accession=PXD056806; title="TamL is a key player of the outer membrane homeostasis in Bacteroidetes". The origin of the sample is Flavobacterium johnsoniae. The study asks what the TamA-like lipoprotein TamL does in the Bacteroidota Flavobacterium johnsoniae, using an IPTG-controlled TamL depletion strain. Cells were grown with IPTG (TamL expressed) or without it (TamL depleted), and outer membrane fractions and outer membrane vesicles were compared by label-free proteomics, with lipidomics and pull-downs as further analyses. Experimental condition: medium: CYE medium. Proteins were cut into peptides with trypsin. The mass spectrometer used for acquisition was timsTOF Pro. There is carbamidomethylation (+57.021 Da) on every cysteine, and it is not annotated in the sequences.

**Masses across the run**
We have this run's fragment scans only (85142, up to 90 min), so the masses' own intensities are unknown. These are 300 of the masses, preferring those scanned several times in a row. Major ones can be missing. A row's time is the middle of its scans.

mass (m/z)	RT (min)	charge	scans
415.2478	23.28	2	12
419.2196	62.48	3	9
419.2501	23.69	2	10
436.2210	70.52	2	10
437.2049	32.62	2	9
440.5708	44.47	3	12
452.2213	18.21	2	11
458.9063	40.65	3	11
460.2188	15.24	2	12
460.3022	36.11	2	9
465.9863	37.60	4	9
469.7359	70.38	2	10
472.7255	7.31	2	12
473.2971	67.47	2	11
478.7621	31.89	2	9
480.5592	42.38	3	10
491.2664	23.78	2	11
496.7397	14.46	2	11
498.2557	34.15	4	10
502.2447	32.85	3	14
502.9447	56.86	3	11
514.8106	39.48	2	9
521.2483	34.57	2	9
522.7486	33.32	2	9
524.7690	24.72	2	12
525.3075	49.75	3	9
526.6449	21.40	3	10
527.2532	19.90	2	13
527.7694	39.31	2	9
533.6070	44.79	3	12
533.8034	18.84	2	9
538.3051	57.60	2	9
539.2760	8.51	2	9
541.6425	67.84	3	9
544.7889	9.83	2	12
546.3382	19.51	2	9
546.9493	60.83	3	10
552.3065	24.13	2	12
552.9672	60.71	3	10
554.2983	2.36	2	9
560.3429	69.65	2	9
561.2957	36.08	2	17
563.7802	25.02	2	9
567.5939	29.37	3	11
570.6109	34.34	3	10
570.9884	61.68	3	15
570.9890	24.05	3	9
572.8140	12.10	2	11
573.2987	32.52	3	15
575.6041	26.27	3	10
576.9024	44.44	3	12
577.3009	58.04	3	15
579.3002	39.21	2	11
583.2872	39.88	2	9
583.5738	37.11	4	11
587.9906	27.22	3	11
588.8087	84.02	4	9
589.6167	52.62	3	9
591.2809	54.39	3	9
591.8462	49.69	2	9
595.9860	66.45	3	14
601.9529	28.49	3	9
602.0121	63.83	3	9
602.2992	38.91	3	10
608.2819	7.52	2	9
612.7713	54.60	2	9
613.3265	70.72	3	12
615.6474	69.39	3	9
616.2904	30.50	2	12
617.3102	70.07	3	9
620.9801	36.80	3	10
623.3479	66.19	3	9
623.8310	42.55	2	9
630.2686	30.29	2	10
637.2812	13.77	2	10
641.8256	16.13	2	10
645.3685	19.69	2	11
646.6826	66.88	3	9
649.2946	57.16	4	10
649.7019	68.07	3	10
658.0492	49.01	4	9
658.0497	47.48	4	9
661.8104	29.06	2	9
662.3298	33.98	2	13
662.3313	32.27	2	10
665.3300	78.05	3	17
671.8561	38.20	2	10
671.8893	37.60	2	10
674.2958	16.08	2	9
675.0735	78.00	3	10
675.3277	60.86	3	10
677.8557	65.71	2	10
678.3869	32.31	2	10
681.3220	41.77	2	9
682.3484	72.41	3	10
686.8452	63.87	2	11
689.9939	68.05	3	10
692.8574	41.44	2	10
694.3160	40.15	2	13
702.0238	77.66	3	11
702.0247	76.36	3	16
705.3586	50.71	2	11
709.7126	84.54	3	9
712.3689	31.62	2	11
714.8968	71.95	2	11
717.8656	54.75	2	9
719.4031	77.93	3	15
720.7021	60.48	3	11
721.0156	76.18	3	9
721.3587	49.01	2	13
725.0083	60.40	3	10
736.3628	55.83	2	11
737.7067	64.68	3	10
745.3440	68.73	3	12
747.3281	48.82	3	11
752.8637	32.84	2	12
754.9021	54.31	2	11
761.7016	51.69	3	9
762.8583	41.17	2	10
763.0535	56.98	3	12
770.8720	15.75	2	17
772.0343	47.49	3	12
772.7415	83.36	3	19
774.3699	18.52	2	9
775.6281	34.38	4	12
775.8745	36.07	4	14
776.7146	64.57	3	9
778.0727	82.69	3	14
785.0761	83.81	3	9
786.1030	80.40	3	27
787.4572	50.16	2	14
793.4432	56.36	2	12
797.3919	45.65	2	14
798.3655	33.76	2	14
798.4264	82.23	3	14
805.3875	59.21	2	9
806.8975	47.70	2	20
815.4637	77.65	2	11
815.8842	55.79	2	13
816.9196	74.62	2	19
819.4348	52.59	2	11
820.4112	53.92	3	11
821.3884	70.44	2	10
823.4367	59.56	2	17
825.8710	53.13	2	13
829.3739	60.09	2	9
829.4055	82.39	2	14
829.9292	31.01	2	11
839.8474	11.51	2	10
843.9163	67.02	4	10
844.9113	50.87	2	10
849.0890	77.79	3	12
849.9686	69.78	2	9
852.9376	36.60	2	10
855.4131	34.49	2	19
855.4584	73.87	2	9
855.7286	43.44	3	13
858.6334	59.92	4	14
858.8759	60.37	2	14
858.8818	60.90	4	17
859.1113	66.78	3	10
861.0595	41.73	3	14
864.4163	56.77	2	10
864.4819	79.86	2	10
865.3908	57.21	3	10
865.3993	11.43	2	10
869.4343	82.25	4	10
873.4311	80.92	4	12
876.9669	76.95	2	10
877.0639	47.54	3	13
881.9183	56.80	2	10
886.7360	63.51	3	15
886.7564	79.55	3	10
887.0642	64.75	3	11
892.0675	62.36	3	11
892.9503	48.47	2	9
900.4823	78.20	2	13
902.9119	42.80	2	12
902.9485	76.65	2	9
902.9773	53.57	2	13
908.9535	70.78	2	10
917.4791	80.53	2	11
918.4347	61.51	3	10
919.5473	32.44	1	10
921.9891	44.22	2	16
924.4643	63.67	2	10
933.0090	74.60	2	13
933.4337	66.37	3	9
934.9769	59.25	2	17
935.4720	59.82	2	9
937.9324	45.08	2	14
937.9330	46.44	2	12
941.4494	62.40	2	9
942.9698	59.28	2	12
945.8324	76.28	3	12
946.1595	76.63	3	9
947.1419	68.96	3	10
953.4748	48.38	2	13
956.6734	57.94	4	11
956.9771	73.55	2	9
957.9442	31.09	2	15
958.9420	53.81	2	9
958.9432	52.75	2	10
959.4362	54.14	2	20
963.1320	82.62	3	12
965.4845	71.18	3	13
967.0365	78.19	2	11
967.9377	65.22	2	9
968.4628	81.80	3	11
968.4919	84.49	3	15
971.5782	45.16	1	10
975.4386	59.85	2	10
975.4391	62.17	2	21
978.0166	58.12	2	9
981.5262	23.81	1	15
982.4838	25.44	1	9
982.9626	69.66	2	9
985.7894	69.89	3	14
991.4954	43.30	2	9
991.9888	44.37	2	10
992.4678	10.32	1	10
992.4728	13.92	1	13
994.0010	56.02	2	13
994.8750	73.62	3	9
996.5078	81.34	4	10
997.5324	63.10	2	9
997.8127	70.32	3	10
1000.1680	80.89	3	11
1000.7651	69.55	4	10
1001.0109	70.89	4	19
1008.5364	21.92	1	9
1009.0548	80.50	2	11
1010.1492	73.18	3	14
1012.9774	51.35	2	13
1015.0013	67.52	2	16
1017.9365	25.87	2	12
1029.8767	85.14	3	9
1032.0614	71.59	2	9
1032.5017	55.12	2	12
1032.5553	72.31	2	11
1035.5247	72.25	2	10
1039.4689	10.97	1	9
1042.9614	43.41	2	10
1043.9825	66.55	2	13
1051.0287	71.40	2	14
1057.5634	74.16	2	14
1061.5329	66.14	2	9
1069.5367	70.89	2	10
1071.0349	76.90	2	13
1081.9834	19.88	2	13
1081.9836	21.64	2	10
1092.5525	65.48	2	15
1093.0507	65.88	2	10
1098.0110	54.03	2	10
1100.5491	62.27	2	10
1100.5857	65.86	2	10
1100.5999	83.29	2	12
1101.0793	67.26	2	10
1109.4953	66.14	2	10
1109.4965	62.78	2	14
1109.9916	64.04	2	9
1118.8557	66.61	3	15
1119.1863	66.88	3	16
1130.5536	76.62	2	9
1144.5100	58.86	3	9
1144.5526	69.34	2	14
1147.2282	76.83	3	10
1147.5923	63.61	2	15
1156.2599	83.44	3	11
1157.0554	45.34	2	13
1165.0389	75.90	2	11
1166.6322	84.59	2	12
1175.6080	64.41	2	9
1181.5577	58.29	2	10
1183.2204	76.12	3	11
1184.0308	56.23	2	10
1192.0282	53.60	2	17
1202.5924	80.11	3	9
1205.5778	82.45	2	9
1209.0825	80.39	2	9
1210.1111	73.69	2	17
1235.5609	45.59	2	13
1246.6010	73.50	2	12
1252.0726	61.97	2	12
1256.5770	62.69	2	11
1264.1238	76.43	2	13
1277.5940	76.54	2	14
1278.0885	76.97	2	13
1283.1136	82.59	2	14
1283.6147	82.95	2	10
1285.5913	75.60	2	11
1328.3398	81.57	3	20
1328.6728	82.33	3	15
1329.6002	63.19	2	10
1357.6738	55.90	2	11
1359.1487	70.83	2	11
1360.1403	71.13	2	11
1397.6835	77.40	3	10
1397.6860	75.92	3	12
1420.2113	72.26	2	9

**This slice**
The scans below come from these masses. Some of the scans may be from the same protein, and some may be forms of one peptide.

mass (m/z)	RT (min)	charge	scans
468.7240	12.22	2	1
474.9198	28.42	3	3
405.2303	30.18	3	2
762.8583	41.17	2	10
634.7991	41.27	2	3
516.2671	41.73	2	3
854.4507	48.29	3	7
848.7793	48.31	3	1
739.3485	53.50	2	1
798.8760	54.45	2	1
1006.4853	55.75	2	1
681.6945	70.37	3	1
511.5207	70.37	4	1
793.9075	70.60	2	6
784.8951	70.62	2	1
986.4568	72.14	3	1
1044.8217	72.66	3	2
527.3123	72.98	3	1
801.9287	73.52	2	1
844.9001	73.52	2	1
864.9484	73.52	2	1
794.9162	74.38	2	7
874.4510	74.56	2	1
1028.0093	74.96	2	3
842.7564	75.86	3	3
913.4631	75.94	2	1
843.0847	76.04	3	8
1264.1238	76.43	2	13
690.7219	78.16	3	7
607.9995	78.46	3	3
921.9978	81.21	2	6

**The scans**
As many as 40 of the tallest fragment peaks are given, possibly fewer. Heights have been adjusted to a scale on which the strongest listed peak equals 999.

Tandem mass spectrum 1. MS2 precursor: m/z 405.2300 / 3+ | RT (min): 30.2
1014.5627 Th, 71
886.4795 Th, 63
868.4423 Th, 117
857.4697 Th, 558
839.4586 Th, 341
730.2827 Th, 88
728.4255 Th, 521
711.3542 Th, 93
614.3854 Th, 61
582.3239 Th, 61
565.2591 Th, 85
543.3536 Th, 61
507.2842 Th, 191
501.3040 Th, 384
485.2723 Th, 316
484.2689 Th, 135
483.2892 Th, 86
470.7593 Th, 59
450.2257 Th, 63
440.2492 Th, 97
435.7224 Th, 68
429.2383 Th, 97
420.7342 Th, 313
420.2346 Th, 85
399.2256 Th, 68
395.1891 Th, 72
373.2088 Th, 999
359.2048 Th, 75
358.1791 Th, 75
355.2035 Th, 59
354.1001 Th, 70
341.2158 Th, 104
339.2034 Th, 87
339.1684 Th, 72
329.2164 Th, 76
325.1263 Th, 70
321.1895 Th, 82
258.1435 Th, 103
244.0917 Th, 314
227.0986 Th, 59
Top hit: SIGVENLKPEK, firm
Labelled peaks: 373.21: y3 | 501.30: y4 | 614.39: y5 | 728.43: y6 | 857.47: y7 | 429.24: y7++ | 507.28: y9++ | 258.14: b3 | 483.29: y4-H2O | 484.27: y4-NH3 | 839.46: y7-H2O | 420.23: y7-H2O++ | 339.20: b4-H2O | 399.23: prec-H2O+++ | 244.09: int. EN | 485.27: int. ENLK

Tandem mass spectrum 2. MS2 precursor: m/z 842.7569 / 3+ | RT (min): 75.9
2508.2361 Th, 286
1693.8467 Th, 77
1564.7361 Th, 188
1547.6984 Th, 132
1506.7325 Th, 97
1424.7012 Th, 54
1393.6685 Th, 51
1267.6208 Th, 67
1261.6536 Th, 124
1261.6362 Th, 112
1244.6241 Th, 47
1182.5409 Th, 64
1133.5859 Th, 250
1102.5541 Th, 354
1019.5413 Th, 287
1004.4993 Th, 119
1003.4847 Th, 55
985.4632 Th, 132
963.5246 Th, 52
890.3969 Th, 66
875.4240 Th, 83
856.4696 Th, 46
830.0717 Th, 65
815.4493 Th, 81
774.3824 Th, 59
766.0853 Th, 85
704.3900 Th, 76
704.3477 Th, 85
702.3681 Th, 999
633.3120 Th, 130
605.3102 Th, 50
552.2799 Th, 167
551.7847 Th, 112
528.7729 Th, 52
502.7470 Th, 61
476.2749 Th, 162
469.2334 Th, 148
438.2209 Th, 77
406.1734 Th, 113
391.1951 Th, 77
Top hit: LPNGSGTFTQVYQNGFLPEIESK, firm
Labelled peaks: 476.27: y4 | 605.31: y5 | 702.37: y6 | 815.45: y7 | 1019.54: y9 | 1133.59: y10 | 1261.64: y11 | 1424.70: y12 | 469.23: b5 | 774.38: b8 | 875.42: b9 | 1003.48: b10 | 1102.55: b11 | 1393.67: b13 | 1564.74: b15 | 1244.62: y11-NH3 | 704.35: y12-NH3++ | 1506.73: y13-NH3 | 985.46: b10-H2O | 1547.70: b15-NH3 | 391.20: int. QVY | 406.17: int. YQN

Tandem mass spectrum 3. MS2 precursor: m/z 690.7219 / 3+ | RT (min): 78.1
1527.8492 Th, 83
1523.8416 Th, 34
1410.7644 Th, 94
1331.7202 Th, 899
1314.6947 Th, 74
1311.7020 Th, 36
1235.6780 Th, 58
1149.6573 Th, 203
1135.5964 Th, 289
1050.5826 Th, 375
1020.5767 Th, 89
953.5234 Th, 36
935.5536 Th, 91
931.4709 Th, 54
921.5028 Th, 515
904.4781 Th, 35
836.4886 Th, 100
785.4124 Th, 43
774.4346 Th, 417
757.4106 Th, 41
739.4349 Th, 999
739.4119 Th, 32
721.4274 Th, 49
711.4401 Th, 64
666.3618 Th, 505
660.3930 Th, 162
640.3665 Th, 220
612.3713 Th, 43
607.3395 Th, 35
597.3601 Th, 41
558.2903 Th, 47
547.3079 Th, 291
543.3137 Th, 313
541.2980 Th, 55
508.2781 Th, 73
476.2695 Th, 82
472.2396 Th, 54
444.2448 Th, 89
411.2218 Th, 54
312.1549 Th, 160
Top hit: VKTDVPVPVDVFNIADITK, firm
Labelled peaks: 476.27: y4 | 547.31: y5 | 660.39: y6 | 774.43: y7 | 921.50: y8 | 1020.58: y9 | 1135.60: y10 | 1331.72: y12 | 666.36: y12++ | 1527.85: y14 | 444.24: b4 | 543.31: b5 | 640.37: b6 | 739.43: b7 | 836.49: b8 | 935.55: b9 | 1050.58: b10 | 1149.66: b11 | 1410.76: b13 | 1523.84: b14 | 757.41: y7-NH3 | 904.48: y8-NH3 | 1314.69: y12-NH3 | 721.43: b7-H2O | 953.52: b18-H2O++ | 612.37: a6 | 711.44: a7 | 312.15: int. DVP | 411.22: int. DVPV | 508.28: int. PVPVD | 558.29: int. PVDVF

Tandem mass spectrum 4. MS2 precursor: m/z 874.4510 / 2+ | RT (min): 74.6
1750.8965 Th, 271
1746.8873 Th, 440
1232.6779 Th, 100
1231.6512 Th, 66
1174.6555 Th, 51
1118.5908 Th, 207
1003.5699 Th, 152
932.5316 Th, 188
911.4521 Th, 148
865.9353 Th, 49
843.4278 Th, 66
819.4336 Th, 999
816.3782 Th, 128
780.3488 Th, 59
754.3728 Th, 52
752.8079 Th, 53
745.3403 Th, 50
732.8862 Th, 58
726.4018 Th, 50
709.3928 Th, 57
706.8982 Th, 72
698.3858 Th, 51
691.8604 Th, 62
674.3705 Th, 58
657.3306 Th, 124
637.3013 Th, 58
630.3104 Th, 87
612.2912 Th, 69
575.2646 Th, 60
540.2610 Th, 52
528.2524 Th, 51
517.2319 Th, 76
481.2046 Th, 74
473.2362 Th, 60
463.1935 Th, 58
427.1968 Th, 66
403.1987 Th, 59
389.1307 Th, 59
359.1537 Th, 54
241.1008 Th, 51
Top hit: GSVGTDLN[Deamidated]AIPSFAIER, good
Labelled peaks: 819.43: y7 | 932.53: y8 | 1003.57: y9 | 1118.59: y10 | 1231.65: y11 | 517.23: b6 | 630.31: b7 | 745.34: b8 | 816.38: b9 | 612.29: b7-H2O | 911.45: b10-H2O | 865.94: prec-NH3++ | 403.20: int. PSFA

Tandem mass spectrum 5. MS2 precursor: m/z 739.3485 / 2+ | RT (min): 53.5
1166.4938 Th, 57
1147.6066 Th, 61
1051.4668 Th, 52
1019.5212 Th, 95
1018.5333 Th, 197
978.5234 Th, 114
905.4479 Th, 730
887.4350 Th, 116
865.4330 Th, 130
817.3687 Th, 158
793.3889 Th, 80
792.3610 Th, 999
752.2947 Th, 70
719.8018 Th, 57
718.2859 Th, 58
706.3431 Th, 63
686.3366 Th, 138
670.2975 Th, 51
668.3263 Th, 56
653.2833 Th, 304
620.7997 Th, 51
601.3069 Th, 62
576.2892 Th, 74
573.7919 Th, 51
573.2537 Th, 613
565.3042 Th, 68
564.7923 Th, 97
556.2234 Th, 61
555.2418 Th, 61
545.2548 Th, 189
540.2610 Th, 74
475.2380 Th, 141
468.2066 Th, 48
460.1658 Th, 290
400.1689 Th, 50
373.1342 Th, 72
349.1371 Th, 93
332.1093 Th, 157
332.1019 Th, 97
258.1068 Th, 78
Top hit: SDEQLISETNWR, firm
Labelled peaks: 475.24: y3 | 576.29: y4 | 792.36: y6 | 905.45: y7 | 1018.53: y8 | 573.79: y9++ | 332.11: b3 | 460.17: b4 | 573.25: b5 | 686.34: b6 | 887.44: y7-H2O | 564.79: y9-H2O++ | 555.24: b5-H2O | 556.22: b5-NH3 | 668.33: b6-H2O | 545.25: a5 | 258.11: int. EQ | 373.13: int. DEQ

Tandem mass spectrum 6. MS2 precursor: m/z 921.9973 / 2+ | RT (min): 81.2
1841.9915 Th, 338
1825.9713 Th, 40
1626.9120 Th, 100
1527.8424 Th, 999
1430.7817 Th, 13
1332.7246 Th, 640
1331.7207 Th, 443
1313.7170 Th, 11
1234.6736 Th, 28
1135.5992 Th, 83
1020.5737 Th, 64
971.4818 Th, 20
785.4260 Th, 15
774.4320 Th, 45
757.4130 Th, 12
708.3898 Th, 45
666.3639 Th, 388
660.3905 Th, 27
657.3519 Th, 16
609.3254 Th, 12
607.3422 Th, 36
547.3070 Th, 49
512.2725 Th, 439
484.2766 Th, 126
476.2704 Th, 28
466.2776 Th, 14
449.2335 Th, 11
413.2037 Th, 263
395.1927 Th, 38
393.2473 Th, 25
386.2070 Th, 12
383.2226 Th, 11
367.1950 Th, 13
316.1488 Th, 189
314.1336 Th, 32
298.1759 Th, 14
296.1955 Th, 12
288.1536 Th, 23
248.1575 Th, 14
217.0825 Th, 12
Against scan 3, the neutral mass is about 227.16 Da lighter. Recurring here: scan 3's y5, y6, y7, y9, y10, y12, y12++ and y14. Moved by the same mass: that scan's b4 to 217.08 (b2 here), b5 to 316.15 (b3 here), b6 to 413.20 (b4 here), b7 to 512.27 (b5 here), b8 to 609.33 (b6 here).
Top hit: TDVPVPVDVFNIADITK, firm
Labelled peaks: 248.16: y2 | 476.27: y4 | 547.31: y5 | 660.39: y6 | 774.43: y7 | 1020.57: y9 | 1135.60: y10 | 1234.67: y11 | 1331.72: y12 | 666.36: y12++ | 1430.78: y13 | 1527.84: y14 | 1626.91: y15 | 217.08: b2 | 316.15: b3 | 413.20: b4 | 512.27: b5 | 609.33: b6 | 708.39: b7 | 757.41: y7-NH3 | 1313.72: y12-H2O | 657.35: y12-H2O++ | 395.19: b4-H2O | 288.15: a3 | 484.28: a5 | 296.20: int. VPV | 393.25: int. VPVP | 607.34: int. PVPVDV | 1332.72: y12 isotope

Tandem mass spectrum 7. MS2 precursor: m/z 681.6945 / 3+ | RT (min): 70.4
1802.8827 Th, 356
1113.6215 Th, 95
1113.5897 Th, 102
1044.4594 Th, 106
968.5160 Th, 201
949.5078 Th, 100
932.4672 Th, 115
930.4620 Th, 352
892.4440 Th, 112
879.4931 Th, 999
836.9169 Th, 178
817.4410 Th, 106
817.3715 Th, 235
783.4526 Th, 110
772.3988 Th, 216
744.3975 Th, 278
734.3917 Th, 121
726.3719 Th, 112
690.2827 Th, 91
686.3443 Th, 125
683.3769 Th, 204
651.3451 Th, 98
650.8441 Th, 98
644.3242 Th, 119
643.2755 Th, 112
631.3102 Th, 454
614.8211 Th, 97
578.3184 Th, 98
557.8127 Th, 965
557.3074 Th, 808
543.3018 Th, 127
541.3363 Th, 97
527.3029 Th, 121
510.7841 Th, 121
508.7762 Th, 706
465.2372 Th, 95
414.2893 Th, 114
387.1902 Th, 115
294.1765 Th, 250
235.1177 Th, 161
Top hit: LKEEMIADPHPVFLEFK, firm
Labelled peaks: 294.18: y2 | 683.38: y5 | 879.49: y7 | 508.78: y8++ | 1113.62: y9 | 557.31: y9++ | 614.82: y10++ | 772.40: y13++ | 836.92: y14++ | 631.31: b5 | 744.40: b6 | 930.46: b8 | 892.44: y15-H2O++ | 726.37: b6-H2O | 235.12: int. PH | 557.81: y9++ isotope

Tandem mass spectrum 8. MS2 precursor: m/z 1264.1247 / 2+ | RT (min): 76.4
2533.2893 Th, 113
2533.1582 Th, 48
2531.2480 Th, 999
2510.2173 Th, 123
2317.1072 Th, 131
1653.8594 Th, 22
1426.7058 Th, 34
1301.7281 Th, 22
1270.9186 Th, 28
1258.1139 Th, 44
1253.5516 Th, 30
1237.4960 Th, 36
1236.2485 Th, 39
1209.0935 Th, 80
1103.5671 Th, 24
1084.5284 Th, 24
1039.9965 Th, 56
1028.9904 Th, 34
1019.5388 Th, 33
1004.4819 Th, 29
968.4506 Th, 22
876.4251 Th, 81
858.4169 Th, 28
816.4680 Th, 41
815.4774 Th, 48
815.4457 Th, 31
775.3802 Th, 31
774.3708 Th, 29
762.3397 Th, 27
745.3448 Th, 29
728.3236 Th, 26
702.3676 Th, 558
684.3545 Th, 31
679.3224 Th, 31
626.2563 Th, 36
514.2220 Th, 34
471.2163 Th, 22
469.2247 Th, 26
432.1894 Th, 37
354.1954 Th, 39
Top hit: LPNGSGTFTQVYQN[Deamidated]GFLPEIESK, speculative; LPN[Deamidated]GSGTFTQVYQNGFLPEIESK, speculative; LPNGSGTFTQ[Deamidated]VYQNGFLPEIESK, speculative
Labelled peaks, assuming the first: 702.37: y6 | 815.45: y7 | 1019.54: y9 | 2317.11: y21 | 774.37: b8 | 684.35: y6-H2O | 1084.53: b11-H2O | 469.22: int. PEIE | 514.22: int. PNGSGT

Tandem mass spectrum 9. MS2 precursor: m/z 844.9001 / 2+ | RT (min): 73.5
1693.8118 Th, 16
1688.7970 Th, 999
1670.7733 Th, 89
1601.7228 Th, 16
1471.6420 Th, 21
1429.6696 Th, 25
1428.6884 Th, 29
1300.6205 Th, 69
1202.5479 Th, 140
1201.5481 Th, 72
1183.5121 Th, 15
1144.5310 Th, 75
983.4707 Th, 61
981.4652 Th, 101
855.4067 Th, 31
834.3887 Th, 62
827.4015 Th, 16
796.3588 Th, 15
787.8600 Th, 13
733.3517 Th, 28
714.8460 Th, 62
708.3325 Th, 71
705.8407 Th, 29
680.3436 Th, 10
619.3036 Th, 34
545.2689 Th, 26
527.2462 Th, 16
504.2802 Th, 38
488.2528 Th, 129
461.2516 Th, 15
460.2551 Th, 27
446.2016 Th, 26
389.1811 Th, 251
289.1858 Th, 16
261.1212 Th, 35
Top hit: PYQVGYFTNDSQAAK, firm
Labelled peaks: 289.19: y3 | 504.28: y5 | 619.30: y6 | 733.35: y7 | 834.39: y8 | 981.47: y9 | 1144.53: y10 | 1201.55: y11 | 1300.62: y12 | 1428.69: y13 | 714.85: y13++ | 796.36: y14++ | 261.12: b2 | 389.18: b3 | 488.25: b4 | 545.27: b5 | 708.33: b6 | 855.41: b7 | 1471.64: b13 | 705.84: y13-H2O++ | 787.86: y14-NH3++ | 460.26: a4 | 680.34: a6 | 1688.80: prec

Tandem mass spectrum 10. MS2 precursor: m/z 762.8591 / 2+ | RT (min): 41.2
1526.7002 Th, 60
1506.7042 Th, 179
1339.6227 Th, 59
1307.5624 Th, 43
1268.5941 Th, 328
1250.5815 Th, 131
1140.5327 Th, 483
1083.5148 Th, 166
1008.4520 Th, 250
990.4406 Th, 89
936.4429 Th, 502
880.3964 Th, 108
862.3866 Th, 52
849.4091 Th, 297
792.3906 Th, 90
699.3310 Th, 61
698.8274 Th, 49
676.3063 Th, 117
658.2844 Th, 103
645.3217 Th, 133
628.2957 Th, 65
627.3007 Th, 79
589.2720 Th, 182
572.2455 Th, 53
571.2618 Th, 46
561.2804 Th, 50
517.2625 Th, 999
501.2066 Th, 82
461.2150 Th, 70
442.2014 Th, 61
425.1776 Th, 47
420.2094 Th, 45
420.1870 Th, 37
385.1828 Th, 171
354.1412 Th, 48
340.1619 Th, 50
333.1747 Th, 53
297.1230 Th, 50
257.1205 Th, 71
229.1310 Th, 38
Top hit: GAGAQGFSGFQPSDAK, firm
Labelled peaks: 333.17: y3 | 420.21: y4 | 517.26: y5 | 645.32: y6 | 792.39: y7 | 849.41: y8 | 936.44: y9 | 1083.51: y10 | 1140.53: y11 | 1268.59: y12 | 1339.62: y13 | 698.83: y14++ | 257.12: b4 | 385.18: b5 | 442.20: b6 | 589.27: b7 | 676.31: b8 | 880.40: b10 | 1008.45: b11 | 1307.56: b14 | 628.30: y6-NH3 | 1250.58: y12-H2O | 425.18: b6-NH3 | 571.26: b7-H2O | 572.25: b7-NH3 | 862.39: b10-H2O | 990.44: b11-H2O | 229.13: a4 | 561.28: a7 | 420.19: int. QGFS | 699.33: y14++ isotope

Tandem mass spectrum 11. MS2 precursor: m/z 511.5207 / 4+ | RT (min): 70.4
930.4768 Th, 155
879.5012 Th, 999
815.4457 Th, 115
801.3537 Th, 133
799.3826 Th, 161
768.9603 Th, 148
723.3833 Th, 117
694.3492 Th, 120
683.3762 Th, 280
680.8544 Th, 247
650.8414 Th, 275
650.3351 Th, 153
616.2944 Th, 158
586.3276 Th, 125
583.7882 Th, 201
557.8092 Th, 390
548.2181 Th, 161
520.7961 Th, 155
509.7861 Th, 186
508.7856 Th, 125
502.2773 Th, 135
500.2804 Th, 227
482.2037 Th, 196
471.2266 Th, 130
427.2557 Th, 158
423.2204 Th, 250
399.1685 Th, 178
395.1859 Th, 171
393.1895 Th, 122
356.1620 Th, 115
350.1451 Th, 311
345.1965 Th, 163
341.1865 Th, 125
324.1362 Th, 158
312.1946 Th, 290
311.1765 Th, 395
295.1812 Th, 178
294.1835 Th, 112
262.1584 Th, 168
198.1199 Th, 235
The same neutral mass as scan 7, at another charge and at about the same time. Recurring here: scan 7's b8, y2, y5, y7 and y8++.
Top hit: LKEEMIADPHPVFLEFK, firm
Labelled peaks: 294.18: y2 | 423.22: y3 | 683.38: y5 | 879.50: y7 | 508.79: y8++ | 650.34: y11++ | 500.28: b4 | 815.45: b7 | 930.48: b8 | 680.85: b12++ | 586.33: int. PVFLE

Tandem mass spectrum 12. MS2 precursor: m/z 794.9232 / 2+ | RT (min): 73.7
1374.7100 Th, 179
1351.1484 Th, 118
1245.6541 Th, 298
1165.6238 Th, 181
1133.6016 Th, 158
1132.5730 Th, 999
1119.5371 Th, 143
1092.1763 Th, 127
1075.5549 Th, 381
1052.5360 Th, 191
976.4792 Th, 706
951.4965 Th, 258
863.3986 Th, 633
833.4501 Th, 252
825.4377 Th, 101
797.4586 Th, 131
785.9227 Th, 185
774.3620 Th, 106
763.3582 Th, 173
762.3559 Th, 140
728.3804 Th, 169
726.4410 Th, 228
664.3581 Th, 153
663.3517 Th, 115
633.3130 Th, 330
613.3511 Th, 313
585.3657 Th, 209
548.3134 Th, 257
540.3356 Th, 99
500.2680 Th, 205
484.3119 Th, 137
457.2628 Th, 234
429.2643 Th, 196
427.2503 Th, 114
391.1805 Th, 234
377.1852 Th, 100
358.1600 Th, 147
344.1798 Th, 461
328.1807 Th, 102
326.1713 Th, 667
Top hit: LTEIGVLTEELDEK, firm
Labelled peaks: 391.18: y3 | 633.31: y5 | 762.36: y6 | 863.40: y7 | 976.48: y8 | 1075.55: y9 | 1132.57: y10 | 1245.65: y11 | 1374.71: y12 | 344.18: b3 | 457.26: b4 | 613.35: b6 | 726.44: b7 | 326.17: b3-H2O | 785.92: prec-H2O++ | 358.16: int. ELD

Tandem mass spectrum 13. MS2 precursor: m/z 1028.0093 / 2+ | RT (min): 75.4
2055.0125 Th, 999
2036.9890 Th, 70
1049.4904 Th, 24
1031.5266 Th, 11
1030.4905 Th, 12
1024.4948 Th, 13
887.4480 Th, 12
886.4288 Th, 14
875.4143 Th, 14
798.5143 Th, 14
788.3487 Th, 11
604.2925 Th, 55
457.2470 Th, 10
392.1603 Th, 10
Top hit: YPLTETTSLYSFGGISYR, tentative
Labelled peaks: 886.43: y8 | 1049.49: y9 | 604.29: b5 | 457.25: b4-H2O | 875.41: b8-H2O | 2055.01: prec

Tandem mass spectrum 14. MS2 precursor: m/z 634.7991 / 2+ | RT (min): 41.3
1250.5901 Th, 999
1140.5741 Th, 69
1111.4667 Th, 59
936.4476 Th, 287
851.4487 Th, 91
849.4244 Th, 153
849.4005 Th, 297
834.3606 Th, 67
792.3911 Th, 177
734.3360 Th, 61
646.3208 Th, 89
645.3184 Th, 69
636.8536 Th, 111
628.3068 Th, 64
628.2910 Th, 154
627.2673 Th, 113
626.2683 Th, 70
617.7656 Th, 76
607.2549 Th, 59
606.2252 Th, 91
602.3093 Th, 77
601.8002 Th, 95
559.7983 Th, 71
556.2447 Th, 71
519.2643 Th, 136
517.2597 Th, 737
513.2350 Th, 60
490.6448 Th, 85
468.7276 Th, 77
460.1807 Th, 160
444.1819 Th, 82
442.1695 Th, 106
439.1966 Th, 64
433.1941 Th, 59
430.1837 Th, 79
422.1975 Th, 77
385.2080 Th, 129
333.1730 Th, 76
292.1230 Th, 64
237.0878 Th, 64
Relative to scan 10, this peptide measures about 256.12 Da lighter. Recurring here: that scan's y3, y5, y6, y7 and y9.
Top hit: QGFSGFQPSDAK, firm
Labelled peaks: 333.17: y3 | 517.26: y5 | 645.32: y6 | 792.39: y7 | 936.45: y9 | 468.73: y9++ | 849.40: b8 | 628.29: y6-NH3 | 460.18: b5-NH3 | 607.25: b6-NH3 | 734.34: b7-H2O | 439.20: int. FSGF

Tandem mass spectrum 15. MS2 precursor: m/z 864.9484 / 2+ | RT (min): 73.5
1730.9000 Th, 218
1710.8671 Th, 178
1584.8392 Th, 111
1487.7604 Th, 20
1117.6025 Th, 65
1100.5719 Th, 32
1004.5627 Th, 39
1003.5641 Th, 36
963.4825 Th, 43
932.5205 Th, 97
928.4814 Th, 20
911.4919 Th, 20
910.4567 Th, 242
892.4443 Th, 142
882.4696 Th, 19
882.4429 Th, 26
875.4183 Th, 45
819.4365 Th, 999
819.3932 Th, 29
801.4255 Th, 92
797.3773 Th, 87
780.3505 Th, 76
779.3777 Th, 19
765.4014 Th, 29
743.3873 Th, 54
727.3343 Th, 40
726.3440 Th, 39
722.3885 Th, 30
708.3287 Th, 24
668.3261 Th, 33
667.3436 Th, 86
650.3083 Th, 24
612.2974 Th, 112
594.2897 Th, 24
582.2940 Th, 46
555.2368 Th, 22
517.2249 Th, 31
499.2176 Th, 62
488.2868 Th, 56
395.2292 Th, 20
Top hit: GSVGT[Dehydrated]DLNAIPSFAIER, tentative; GSVGTD[Dehydrated]LNAIPSFAIER, speculative
Labelled peaks, assuming the first: 488.29: y4 | 722.39: y6 | 819.44: y7 | 932.52: y8 | 1003.56: y9 | 1117.60: y10 | 743.39: y14++ | 1584.84: y15 | 499.22: b6 | 612.30: b7 | 726.34: b8 | 797.38: b9 | 910.46: b10 | 801.43: y7-H2O | 1100.57: y10-NH3 | 594.29: b7-H2O | 708.33: b8-H2O | 779.38: b9-H2O | 780.35: b9-NH3 | 892.44: b10-H2O | 882.47: a10 | 1004.56: y9 isotope

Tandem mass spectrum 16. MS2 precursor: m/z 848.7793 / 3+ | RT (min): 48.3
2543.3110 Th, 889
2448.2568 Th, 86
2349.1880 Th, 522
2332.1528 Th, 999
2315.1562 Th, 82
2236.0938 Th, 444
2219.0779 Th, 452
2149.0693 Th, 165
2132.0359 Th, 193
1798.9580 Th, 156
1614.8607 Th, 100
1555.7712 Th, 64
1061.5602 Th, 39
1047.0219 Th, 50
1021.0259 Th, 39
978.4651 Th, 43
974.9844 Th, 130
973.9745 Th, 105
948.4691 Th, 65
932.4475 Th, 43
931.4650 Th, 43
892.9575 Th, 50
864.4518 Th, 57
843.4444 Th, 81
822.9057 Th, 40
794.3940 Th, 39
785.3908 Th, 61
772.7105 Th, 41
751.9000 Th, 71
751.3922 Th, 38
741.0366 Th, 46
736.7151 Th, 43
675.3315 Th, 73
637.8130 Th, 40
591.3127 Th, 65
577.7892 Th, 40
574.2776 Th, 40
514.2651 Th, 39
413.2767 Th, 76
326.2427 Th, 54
Top hit: unassigned

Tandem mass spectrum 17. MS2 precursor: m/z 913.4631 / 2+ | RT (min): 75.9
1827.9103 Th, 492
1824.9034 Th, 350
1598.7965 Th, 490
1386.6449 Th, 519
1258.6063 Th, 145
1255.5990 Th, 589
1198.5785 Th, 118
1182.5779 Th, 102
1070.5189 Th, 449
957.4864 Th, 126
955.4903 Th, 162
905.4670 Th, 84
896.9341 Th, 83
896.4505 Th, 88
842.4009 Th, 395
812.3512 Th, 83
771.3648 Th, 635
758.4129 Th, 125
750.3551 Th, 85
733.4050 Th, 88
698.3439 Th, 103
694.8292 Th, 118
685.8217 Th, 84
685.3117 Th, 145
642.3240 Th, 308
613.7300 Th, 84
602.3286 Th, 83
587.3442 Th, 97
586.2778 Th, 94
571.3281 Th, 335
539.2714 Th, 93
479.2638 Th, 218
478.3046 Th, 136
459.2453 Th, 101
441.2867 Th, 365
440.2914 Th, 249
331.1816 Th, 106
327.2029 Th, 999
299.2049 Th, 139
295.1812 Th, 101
Top hit: NLVIMGQDIAEYGGAFK, firm
Labelled peaks: 479.26: y5 | 642.32: y6 | 771.36: y7 | 842.40: y8 | 955.49: y9 | 1070.52: y10 | 1198.58: y11 | 1255.60: y12 | 1386.64: y13 | 750.36: y14++ | 1598.80: y15 | 327.20: b3 | 440.29: b4 | 571.33: b5 | 685.31: y13-NH3++ | 299.20: a3

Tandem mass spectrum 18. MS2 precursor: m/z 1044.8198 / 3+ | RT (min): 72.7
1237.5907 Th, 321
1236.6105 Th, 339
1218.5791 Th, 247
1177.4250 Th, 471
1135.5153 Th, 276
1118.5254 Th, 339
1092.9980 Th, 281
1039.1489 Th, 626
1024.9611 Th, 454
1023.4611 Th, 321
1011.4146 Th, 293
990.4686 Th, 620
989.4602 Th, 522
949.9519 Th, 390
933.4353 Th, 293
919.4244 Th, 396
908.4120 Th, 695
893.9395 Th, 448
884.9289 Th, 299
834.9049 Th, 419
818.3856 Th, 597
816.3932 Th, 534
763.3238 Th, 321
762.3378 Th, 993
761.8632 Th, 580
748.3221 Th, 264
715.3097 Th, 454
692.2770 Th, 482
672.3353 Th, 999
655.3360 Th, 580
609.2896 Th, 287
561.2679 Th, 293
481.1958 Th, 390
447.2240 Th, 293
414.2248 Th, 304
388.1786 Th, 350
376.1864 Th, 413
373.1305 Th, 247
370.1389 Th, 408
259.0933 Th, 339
Top hit: SPMGTVVGSFATTQASYTEEVGGISNNANDK, good
Labelled peaks: 376.19: y3 | 447.22: y4 | 561.27: y5 | 762.34: y7 | 989.46: y10 | 609.29: y12++ | 672.34: b7 | 816.39: b9 | 1236.61: b13 | 990.47: y19-H2O++ | 1218.58: b13-H2O | 1039.15: prec-NH3+++ | 481.20: int. SYTE

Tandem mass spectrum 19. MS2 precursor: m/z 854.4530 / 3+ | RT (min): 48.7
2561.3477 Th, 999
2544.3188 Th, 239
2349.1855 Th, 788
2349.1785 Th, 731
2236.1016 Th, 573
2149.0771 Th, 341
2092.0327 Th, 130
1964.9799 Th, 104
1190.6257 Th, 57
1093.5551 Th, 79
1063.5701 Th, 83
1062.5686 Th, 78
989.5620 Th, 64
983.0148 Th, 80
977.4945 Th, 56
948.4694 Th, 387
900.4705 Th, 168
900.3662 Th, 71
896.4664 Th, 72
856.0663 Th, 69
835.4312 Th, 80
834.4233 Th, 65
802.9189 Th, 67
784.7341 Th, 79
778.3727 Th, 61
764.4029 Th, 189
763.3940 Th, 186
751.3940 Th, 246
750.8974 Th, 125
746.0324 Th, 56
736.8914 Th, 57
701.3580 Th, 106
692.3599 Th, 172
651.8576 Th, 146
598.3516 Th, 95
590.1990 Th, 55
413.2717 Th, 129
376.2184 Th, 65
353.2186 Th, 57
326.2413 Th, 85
Top hit: IVLSGQYARPTDAQINAATSQTQK, good
Labelled peaks: 376.22: y3 | 692.36: y6 | 763.39: y7 | 834.42: y8 | 948.47: y9 | 2092.03: y19 | 2149.08: y20 | 2236.10: y21 | 746.03: y21+++ | 2349.18: y22 | 326.24: b3 | 413.27: b4 | 598.35: b6 | 750.90: b14++ | 1093.56: b21++ | 977.49: b19-NH3++

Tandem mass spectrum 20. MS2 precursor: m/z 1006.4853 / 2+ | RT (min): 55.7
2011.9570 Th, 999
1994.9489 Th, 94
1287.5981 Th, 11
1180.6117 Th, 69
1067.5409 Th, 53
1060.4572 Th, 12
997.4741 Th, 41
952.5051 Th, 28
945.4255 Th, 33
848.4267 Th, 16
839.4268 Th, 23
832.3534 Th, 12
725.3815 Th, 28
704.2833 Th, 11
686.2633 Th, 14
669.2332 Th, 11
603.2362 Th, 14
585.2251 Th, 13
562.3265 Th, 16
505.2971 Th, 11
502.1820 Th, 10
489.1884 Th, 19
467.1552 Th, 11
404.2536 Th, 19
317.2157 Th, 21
Top hit: GGSDGQTTQIDLNYGTSLGK, firm
Labelled peaks: 317.22: y3 | 404.25: y4 | 505.30: y5 | 562.33: y6 | 725.38: y7 | 839.43: y8 | 952.51: y9 | 1067.54: y10 | 1180.61: y11 | 848.43: y16++ | 502.18: b6 | 603.24: b7 | 704.28: b8 | 832.35: b9 | 945.43: b10 | 1060.46: b11 | 1287.60: b13 | 585.23: b7-H2O | 686.26: b8-H2O | 997.47: prec-H2O++ | 2011.96: prec

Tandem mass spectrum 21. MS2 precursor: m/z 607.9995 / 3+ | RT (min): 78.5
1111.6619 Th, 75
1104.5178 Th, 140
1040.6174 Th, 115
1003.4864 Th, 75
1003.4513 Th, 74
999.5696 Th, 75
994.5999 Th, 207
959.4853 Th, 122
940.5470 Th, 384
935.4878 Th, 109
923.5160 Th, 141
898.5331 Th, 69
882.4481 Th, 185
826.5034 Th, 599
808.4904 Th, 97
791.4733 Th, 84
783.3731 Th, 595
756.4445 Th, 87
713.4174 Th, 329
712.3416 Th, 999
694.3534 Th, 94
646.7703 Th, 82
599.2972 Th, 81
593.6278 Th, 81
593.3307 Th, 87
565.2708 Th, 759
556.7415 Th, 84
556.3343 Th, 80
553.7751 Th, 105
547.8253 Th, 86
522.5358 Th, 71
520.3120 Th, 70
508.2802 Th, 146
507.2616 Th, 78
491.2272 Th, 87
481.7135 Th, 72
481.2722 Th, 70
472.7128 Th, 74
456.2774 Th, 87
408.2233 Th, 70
Top hit: KLDVLSGLNVAFGGEFR, good
Labelled peaks: 565.27: y5 | 712.34: y6 | 783.37: y7 | 882.45: y8 | 456.28: b4 | 713.42: b7 | 826.50: b8 | 940.55: b9 | 520.31: b10++ | 491.23: y4-NH3 | 808.49: b8-H2O | 923.52: b9-NH3

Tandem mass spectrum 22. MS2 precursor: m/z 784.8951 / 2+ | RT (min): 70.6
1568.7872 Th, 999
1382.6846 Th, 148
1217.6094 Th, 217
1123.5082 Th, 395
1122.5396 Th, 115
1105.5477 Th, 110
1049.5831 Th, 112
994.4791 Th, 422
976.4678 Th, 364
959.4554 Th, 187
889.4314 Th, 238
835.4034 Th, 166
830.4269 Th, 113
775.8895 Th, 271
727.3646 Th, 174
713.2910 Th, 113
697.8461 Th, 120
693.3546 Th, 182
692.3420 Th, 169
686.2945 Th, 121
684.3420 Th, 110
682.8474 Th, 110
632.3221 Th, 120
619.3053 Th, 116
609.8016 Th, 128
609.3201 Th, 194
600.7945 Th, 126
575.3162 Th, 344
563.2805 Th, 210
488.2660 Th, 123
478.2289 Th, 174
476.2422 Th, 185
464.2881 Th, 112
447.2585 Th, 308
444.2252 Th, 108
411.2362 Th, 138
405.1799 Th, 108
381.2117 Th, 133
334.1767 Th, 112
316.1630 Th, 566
Top hit: VSFLQST[Dehydrated]TNLDFSK, speculative; VSFLQSTT[Dehydrated]NLDFSK, speculative; VSFLQSTTNLD[Dehydrated]FSK, speculative
Labelled peaks, assuming the first: 381.21: y3 | 609.32: y5 | 994.48: y9 | 1122.54: y10 | 1382.68: y12 | 334.18: b3 | 447.26: b4 | 575.32: b5 | 478.23: y4-H2O | 889.43: y8-H2O | 976.47: y9-H2O | 1217.61: y11-H2O | 609.80: y11-NH3++ | 682.85: y12-H2O++ | 316.16: b3-H2O | 775.89: prec-H2O++ | 1568.79: prec

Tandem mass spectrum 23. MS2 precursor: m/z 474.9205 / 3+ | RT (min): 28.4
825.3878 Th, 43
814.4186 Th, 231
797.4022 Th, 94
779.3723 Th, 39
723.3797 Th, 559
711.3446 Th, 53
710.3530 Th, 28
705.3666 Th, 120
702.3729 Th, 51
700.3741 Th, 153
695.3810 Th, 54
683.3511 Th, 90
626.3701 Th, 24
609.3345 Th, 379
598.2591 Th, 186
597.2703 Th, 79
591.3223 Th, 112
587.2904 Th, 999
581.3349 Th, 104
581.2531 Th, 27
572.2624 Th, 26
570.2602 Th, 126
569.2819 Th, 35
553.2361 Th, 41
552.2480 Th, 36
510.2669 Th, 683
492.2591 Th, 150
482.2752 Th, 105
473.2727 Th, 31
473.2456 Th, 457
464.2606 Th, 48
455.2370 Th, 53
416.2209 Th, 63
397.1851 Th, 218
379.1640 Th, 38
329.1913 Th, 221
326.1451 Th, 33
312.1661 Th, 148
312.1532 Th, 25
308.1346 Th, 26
Top hit: HTSALVNINGSPGR, firm
Labelled peaks: 329.19: y3 | 416.22: y4 | 473.25: y5 | 587.29: y6 | 700.37: y7 | 814.42: y8 | 326.15: b3 | 397.19: b4 | 510.27: b5 | 609.33: b6 | 723.38: b7 | 312.17: y3-NH3 | 455.24: y5-H2O | 569.28: y6-H2O | 570.26: y6-NH3 | 683.35: y7-NH3 | 308.13: b3-H2O | 492.26: b5-H2O | 591.32: b6-H2O | 705.37: b7-H2O | 482.28: a5 | 695.38: a7

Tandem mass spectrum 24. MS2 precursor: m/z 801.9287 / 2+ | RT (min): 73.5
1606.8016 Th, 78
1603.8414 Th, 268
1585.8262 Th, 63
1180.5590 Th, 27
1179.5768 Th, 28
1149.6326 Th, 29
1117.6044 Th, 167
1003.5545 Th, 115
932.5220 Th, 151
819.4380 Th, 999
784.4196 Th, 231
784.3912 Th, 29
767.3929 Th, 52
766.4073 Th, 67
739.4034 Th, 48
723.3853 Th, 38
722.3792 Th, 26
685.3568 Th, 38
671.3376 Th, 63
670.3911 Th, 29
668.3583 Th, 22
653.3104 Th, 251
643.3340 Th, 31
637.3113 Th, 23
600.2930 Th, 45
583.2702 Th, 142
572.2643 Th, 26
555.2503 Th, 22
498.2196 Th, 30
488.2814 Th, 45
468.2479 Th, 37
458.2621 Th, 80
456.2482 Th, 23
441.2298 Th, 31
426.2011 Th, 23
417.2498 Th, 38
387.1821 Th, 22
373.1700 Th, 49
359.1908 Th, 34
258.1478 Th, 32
Compared with scan 4, this peptide measures about 145.04 Da lighter. The peaks in common include that scan's y7, y8 and y9. Moved by the same mass: scan 4's b8 to 600.29 (b6 here), b9 to 671.34 (b7 here).
Top hit: VGTDLNAIPSFAIER, firm
Labelled peaks: 417.25: y3 | 488.28: y4 | 722.38: y6 | 819.44: y7 | 932.52: y8 | 1003.55: y9 | 1117.60: y10 | 258.15: b3 | 373.17: b4 | 600.29: b6 | 671.34: b7 | 784.42: b8 | 468.25: b5-H2O | 583.27: b6-NH3 | 766.41: b8-H2O | 767.39: b8-NH3

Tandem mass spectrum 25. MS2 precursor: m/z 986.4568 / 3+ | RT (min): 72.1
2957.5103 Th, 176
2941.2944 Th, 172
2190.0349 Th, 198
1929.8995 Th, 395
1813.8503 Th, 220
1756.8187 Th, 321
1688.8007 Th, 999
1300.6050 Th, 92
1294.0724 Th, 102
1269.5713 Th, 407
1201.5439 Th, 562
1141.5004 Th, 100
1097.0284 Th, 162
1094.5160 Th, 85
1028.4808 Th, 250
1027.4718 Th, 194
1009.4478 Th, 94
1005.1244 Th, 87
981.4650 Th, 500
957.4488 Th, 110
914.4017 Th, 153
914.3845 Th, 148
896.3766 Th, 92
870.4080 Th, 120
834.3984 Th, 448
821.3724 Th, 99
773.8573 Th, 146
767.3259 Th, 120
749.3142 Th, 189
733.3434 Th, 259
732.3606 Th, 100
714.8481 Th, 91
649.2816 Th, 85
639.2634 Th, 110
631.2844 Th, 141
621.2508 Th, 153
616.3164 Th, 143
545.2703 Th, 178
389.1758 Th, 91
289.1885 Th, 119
Relative to scan 9, this peptide measures about 1268.56 Da heavier. Recurring here: that scan's y3, y7, y8, y9, y11, y12 and y13++. Shifted by that mass: that scan's b4 to 1756.82 (b16 here), b5 to 1813.85 (b17 here).
Top hit: FESSSTQFINGAPYQVGYFTNDSQAAK, firm
Labelled peaks: 289.19: y3 | 733.34: y7 | 834.40: y8 | 981.47: y9 | 1201.54: y11 | 1300.61: y12 | 714.85: y13++ | 1688.80: y15 | 639.26: b6 | 767.33: b7 | 914.38: b8 | 1027.47: b9 | 1141.50: b10 | 1269.57: b12 | 1756.82: b16 | 1813.85: b17 | 957.45: y18-NH3++ | 621.25: b6-H2O | 749.31: b7-H2O | 896.38: b8-H2O | 1009.45: b9-H2O | 545.27: int. PYQVG | 1028.48: b9 isotope

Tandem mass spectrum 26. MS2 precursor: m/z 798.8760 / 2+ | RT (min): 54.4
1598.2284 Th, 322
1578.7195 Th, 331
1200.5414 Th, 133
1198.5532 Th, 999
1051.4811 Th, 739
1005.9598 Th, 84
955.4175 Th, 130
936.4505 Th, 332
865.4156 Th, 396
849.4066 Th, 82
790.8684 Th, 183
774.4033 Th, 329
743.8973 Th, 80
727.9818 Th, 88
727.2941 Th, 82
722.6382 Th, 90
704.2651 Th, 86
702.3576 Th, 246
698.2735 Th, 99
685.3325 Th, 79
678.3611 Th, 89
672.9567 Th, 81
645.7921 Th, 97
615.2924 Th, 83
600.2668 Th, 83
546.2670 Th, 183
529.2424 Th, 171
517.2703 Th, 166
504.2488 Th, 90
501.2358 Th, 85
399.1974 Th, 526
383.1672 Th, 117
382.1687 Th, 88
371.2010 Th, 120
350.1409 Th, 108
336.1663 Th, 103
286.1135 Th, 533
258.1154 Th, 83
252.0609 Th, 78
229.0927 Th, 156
Top hit: NNGIFN[Deamidated]AYNAVENR, firm
Labelled peaks: 517.27: y4 | 702.36: y6 | 865.42: y7 | 936.45: y8 | 1051.48: y9 | 1198.55: y10 | 229.09: b2 | 286.11: b3 | 399.20: b4 | 546.27: b5 | 685.33: y6-NH3 | 382.17: b4-NH3 | 529.24: b5-NH3 | 258.12: a3 | 371.20: a4

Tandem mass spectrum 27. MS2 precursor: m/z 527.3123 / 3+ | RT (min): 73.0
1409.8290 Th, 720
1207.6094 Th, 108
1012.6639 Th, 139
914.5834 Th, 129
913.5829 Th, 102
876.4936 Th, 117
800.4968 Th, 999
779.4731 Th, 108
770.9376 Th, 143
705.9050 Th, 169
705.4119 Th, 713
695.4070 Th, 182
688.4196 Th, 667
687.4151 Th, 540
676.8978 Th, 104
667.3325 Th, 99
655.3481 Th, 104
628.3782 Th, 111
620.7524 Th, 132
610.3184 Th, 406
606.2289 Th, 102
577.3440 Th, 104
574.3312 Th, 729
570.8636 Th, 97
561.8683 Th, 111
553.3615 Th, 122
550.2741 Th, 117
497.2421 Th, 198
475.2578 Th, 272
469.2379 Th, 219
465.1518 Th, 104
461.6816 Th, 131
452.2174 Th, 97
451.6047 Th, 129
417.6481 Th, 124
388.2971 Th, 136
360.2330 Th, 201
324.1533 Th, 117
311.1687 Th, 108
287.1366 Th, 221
Top hit: GLGPDQVLILVN[Deamidated]GKR, firm
Labelled peaks: 360.23: y3 | 475.26: y4 | 574.33: y5 | 687.42: y6 | 800.50: y7 | 913.58: y8 | 1012.66: y9 | 570.86: y10++ | 628.38: y11++ | 676.90: y12++ | 451.60: y12+++ | 1409.83: y13 | 705.41: y13++ | 667.33: b7 | 876.49: b9-NH3

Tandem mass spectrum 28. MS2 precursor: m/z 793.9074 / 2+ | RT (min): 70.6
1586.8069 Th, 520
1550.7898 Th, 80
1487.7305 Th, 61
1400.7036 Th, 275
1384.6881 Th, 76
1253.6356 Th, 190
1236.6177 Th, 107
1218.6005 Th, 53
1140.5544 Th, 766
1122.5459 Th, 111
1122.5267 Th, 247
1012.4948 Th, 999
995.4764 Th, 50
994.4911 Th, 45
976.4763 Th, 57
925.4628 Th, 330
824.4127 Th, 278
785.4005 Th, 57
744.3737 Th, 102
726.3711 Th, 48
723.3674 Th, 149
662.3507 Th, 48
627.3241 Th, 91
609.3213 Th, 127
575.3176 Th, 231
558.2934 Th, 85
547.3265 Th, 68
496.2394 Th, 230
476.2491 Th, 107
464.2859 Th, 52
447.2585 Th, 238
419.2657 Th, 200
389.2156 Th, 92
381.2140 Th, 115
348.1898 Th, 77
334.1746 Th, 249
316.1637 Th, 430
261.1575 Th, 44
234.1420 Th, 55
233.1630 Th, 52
Top hit: VSFLQSTTNLDFSK, firm
Labelled peaks: 234.14: y2 | 381.21: y3 | 496.24: y4 | 609.32: y5 | 723.37: y6 | 824.41: y7 | 925.46: y8 | 1012.49: y9 | 1140.55: y10 | 1253.64: y11 | 627.32: y11++ | 1400.70: y12 | 1487.73: y13 | 744.37: y13++ | 334.17: b3 | 447.26: b4 | 575.32: b5 | 662.35: b6 | 994.49: y9-H2O | 995.48: y9-NH3 | 1122.55: y10-H2O | 1236.62: y11-NH3 | 316.16: b3-H2O | 558.29: b5-NH3 | 419.27: a4 | 547.33: a5 | 785.40: prec-NH3++ | 1586.81: prec | 233.16: int. FL-CO | 261.16: int. FL | 348.19: int. SFL | 389.22: int. FLQ | 476.25: int. SFLQ

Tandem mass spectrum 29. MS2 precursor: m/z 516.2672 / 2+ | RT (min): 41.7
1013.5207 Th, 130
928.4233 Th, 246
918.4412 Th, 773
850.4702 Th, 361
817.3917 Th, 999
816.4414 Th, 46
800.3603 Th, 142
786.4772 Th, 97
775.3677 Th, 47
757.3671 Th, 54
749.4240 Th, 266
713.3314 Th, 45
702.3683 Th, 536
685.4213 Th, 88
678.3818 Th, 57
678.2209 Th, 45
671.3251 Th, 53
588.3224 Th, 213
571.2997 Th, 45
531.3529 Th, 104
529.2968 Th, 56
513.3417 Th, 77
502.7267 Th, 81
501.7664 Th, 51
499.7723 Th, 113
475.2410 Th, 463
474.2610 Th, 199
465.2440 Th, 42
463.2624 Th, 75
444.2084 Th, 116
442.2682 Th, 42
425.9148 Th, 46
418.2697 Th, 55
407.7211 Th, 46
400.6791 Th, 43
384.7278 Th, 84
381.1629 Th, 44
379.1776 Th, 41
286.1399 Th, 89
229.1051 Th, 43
Top hit: LTDNINWR, firm
Labelled peaks: 475.24: y3 | 588.32: y4 | 702.37: y5 | 817.39: y6 | 918.44: y7 | 444.21: b4 | 571.30: y4-NH3 | 800.36: y6-NH3

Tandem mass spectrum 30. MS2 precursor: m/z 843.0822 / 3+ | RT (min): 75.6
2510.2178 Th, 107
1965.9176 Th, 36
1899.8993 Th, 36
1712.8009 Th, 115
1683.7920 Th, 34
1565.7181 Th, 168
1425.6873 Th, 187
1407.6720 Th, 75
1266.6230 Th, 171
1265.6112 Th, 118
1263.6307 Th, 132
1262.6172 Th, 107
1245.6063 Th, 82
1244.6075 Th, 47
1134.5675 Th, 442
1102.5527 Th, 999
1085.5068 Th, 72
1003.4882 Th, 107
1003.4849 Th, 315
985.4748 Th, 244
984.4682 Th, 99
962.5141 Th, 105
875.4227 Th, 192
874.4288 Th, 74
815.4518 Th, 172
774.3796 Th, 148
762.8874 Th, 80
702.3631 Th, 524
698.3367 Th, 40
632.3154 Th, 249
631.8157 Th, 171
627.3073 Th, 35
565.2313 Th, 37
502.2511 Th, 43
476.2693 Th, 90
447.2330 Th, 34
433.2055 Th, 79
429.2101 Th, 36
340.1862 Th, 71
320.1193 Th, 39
Relative to scan 2, the neutral mass is about 0.98 Da heavier. Shared peaks include scan 2's b8, b9, b10, b11, y4, y6 and y7. Moved by the same mass: that scan's b15 to 1565.72, y10 to 1134.57, y11 to 1262.62, y12 to 1425.69.
Top hit: LPNGSGTFTQVYQN[Deamidated]GFLPEIESK, firm
Labelled peaks: 476.27: y4 | 702.36: y6 | 815.45: y7 | 962.51: y8 | 1134.57: y10 | 1262.62: y11 | 631.82: y11++ | 1425.69: y12 | 762.89: y13++ | 627.31: b7 | 774.38: b8 | 875.42: b9 | 1003.48: b10 | 1102.55: b11 | 1265.61: b12 | 1565.72: b15 | 1712.80: b16 | 1244.61: y11-H2O | 1245.61: y11-NH3 | 1407.67: y12-H2O | 985.47: b10-H2O | 340.19: int. LPE | 433.21: int. N[Deamidated]GFL | 632.32: y11++ isotope | 1263.63: y11 isotope | 1266.62: b12 isotope

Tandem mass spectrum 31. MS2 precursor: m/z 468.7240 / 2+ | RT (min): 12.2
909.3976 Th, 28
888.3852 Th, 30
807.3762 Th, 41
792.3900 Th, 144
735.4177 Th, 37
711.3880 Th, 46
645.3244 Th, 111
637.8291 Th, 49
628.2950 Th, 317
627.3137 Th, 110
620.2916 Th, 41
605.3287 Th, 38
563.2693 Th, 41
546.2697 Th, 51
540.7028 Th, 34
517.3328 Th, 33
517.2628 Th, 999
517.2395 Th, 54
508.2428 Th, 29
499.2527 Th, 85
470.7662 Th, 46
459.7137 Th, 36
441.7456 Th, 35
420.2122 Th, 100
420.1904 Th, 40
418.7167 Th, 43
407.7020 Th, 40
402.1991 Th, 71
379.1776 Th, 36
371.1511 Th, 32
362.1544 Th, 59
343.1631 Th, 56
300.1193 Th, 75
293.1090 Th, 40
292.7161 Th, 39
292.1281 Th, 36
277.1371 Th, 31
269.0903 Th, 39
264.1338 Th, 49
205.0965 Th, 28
Relative to scan 14, this peptide measures about 332.15 Da lighter. Recurring here: scan 14's y5, y6 and y7. Shifted by that mass: scan 14's b8 to 517.24 (b5 here).
Top hit: SGFQPSDAK, firm
Labelled peaks: 420.21: y4 | 517.26: y5 | 645.32: y6 | 792.39: y7 | 292.13: b3 | 420.19: b4 | 517.24: b5 | 402.20: y4-H2O | 499.25: y5-H2O | 627.31: y6-H2O | 628.30: y6-NH3 | 264.13: a3 | 459.71: prec-H2O++ | 205.10: int. GF | 300.12: int. PSD

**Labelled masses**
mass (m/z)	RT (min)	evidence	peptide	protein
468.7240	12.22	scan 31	SGFQPSDAK	TonB-dependent receptor, plug (A5FJU2)
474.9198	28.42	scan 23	HTSALVNINGSPGR	TonB-dependent receptor, plug (A5FJU2)
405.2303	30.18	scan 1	SIGVENLKPEK	TonB-dependent receptor, plug (A5FJU2)
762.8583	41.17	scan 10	GAGAQGFSGFQPSDAK	TonB-dependent receptor, plug (A5FJU2)
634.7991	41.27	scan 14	QGFSGFQPSDAK	TonB-dependent receptor, plug (A5FJU2)
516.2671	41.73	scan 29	LTDNINWR	TonB-dependent receptor, plug (A5FJU2)
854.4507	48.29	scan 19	IVLSGQYARPTDAQINAATSQTQK	TonB-dependent receptor, plug (A5FJU2)
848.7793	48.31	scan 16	unassigned	-
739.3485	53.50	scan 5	SDEQLISETNWR	Thioredoxin-related protein-like protein (A5FG66)
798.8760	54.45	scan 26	NNGIFN[Deamidated]AYNAVENR	TonB-dependent receptor, plug (A5FJU2)
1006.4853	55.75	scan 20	GGSDGQTTQIDLNYGTSLGK	TonB-dependent receptor, plug (A5FJU2)
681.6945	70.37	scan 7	LKEEMIADPHPVFLEFK	Dehydrogenase, E1 component (A5FG15)
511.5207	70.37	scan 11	LKEEMIADPHPVFLEFK	Dehydrogenase, E1 component (A5FG15)
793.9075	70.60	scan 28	VSFLQSTTNLDFSK	TonB-dependent receptor, plug (A5FJU2)
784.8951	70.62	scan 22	VSFLQST[Dehydrated]TNLDFSK (only a guess)	TonB-dependent receptor, plug (A5FJU2), if the peptide is right
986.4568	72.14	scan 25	FESSSTQFINGAPYQVGYFTNDSQAAK	TonB-dependent receptor, plug (A5FJU2)
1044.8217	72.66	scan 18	SPMGTVVGSFATTQASYTEEVGGISNNANDK	RagB/SusD domain protein (A5FCG9)
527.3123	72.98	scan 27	GLGPDQVLILVN[Deamidated]GKR	TonB-dependent receptor, plug (A5FJU2)
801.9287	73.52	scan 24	VGTDLNAIPSFAIER	TonB-dependent receptor, plug (A5FJU2)
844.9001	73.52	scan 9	PYQVGYFTNDSQAAK	TonB-dependent receptor, plug (A5FJU2)
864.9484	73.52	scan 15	GSVGT[Dehydrated]DLNAIPSFAIER (only a guess)	TonB-dependent receptor, plug (A5FJU2), if the peptide is right
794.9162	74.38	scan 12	LTEIGVLTEELDEK	Dehydrogenase, E1 component (A5FG15)
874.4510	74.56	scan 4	GSVGTDLN[Deamidated]AIPSFAIER	TonB-dependent receptor, plug (A5FJU2)
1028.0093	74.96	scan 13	YPLTETTSLYSFGGISYR (uncertain)	TonB-dependent receptor, plug (A5FJU2), if the peptide is right
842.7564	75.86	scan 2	LPNGSGTFTQVYQNGFLPEIESK	TonB-dependent receptor, plug (A5FJU2)
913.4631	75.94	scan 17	NLVIMGQDIAEYGGAFK	Dehydrogenase, E1 component (A5FG15)
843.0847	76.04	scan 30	LPNGSGTFTQVYQN[Deamidated]GFLPEIESK	TonB-dependent receptor, plug (A5FJU2)
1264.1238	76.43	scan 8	LPNGSGTFTQVYQN[Deamidated]GFLPEIESK (only a guess)	TonB-dependent receptor, plug (A5FJU2), if the peptide is right
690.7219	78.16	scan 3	VKTDVPVPVDVFNIADITK	TonB-dependent receptor, plug (A5FJU2)
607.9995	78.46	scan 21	KLDVLSGLNVAFGGEFR	TonB-dependent receptor, plug (A5FJU2)
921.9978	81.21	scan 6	TDVPVPVDVFNIADITK	TonB-dependent receptor, plug (A5FJU2)

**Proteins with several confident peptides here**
- Scans 1, 2, 3, 4, 6, 9, 10, 14, 19, 20, 21, 23, 24, 25, 26, 27, 28, 29, 30 and 31: 19 peptides of TonB-dependent receptor, plug (Fjoh_1490, A5FJU2). These scans cover residues 48-66, 105-119, 121-151, 202-221, 245-258, 383-405, 460-490, 535-550, 599-606, 623-660 and 692-715 of its 948 residues. Scans 8, 13, 15 and 22 may belong here too.
- Scans 7, 11, 12 and 17: 3 peptides of Dehydrogenase, E1 component (Fjoh_2840, A5FG15). These scans cover residues 224-240, 277-290 and 360-376 of its 658 residues.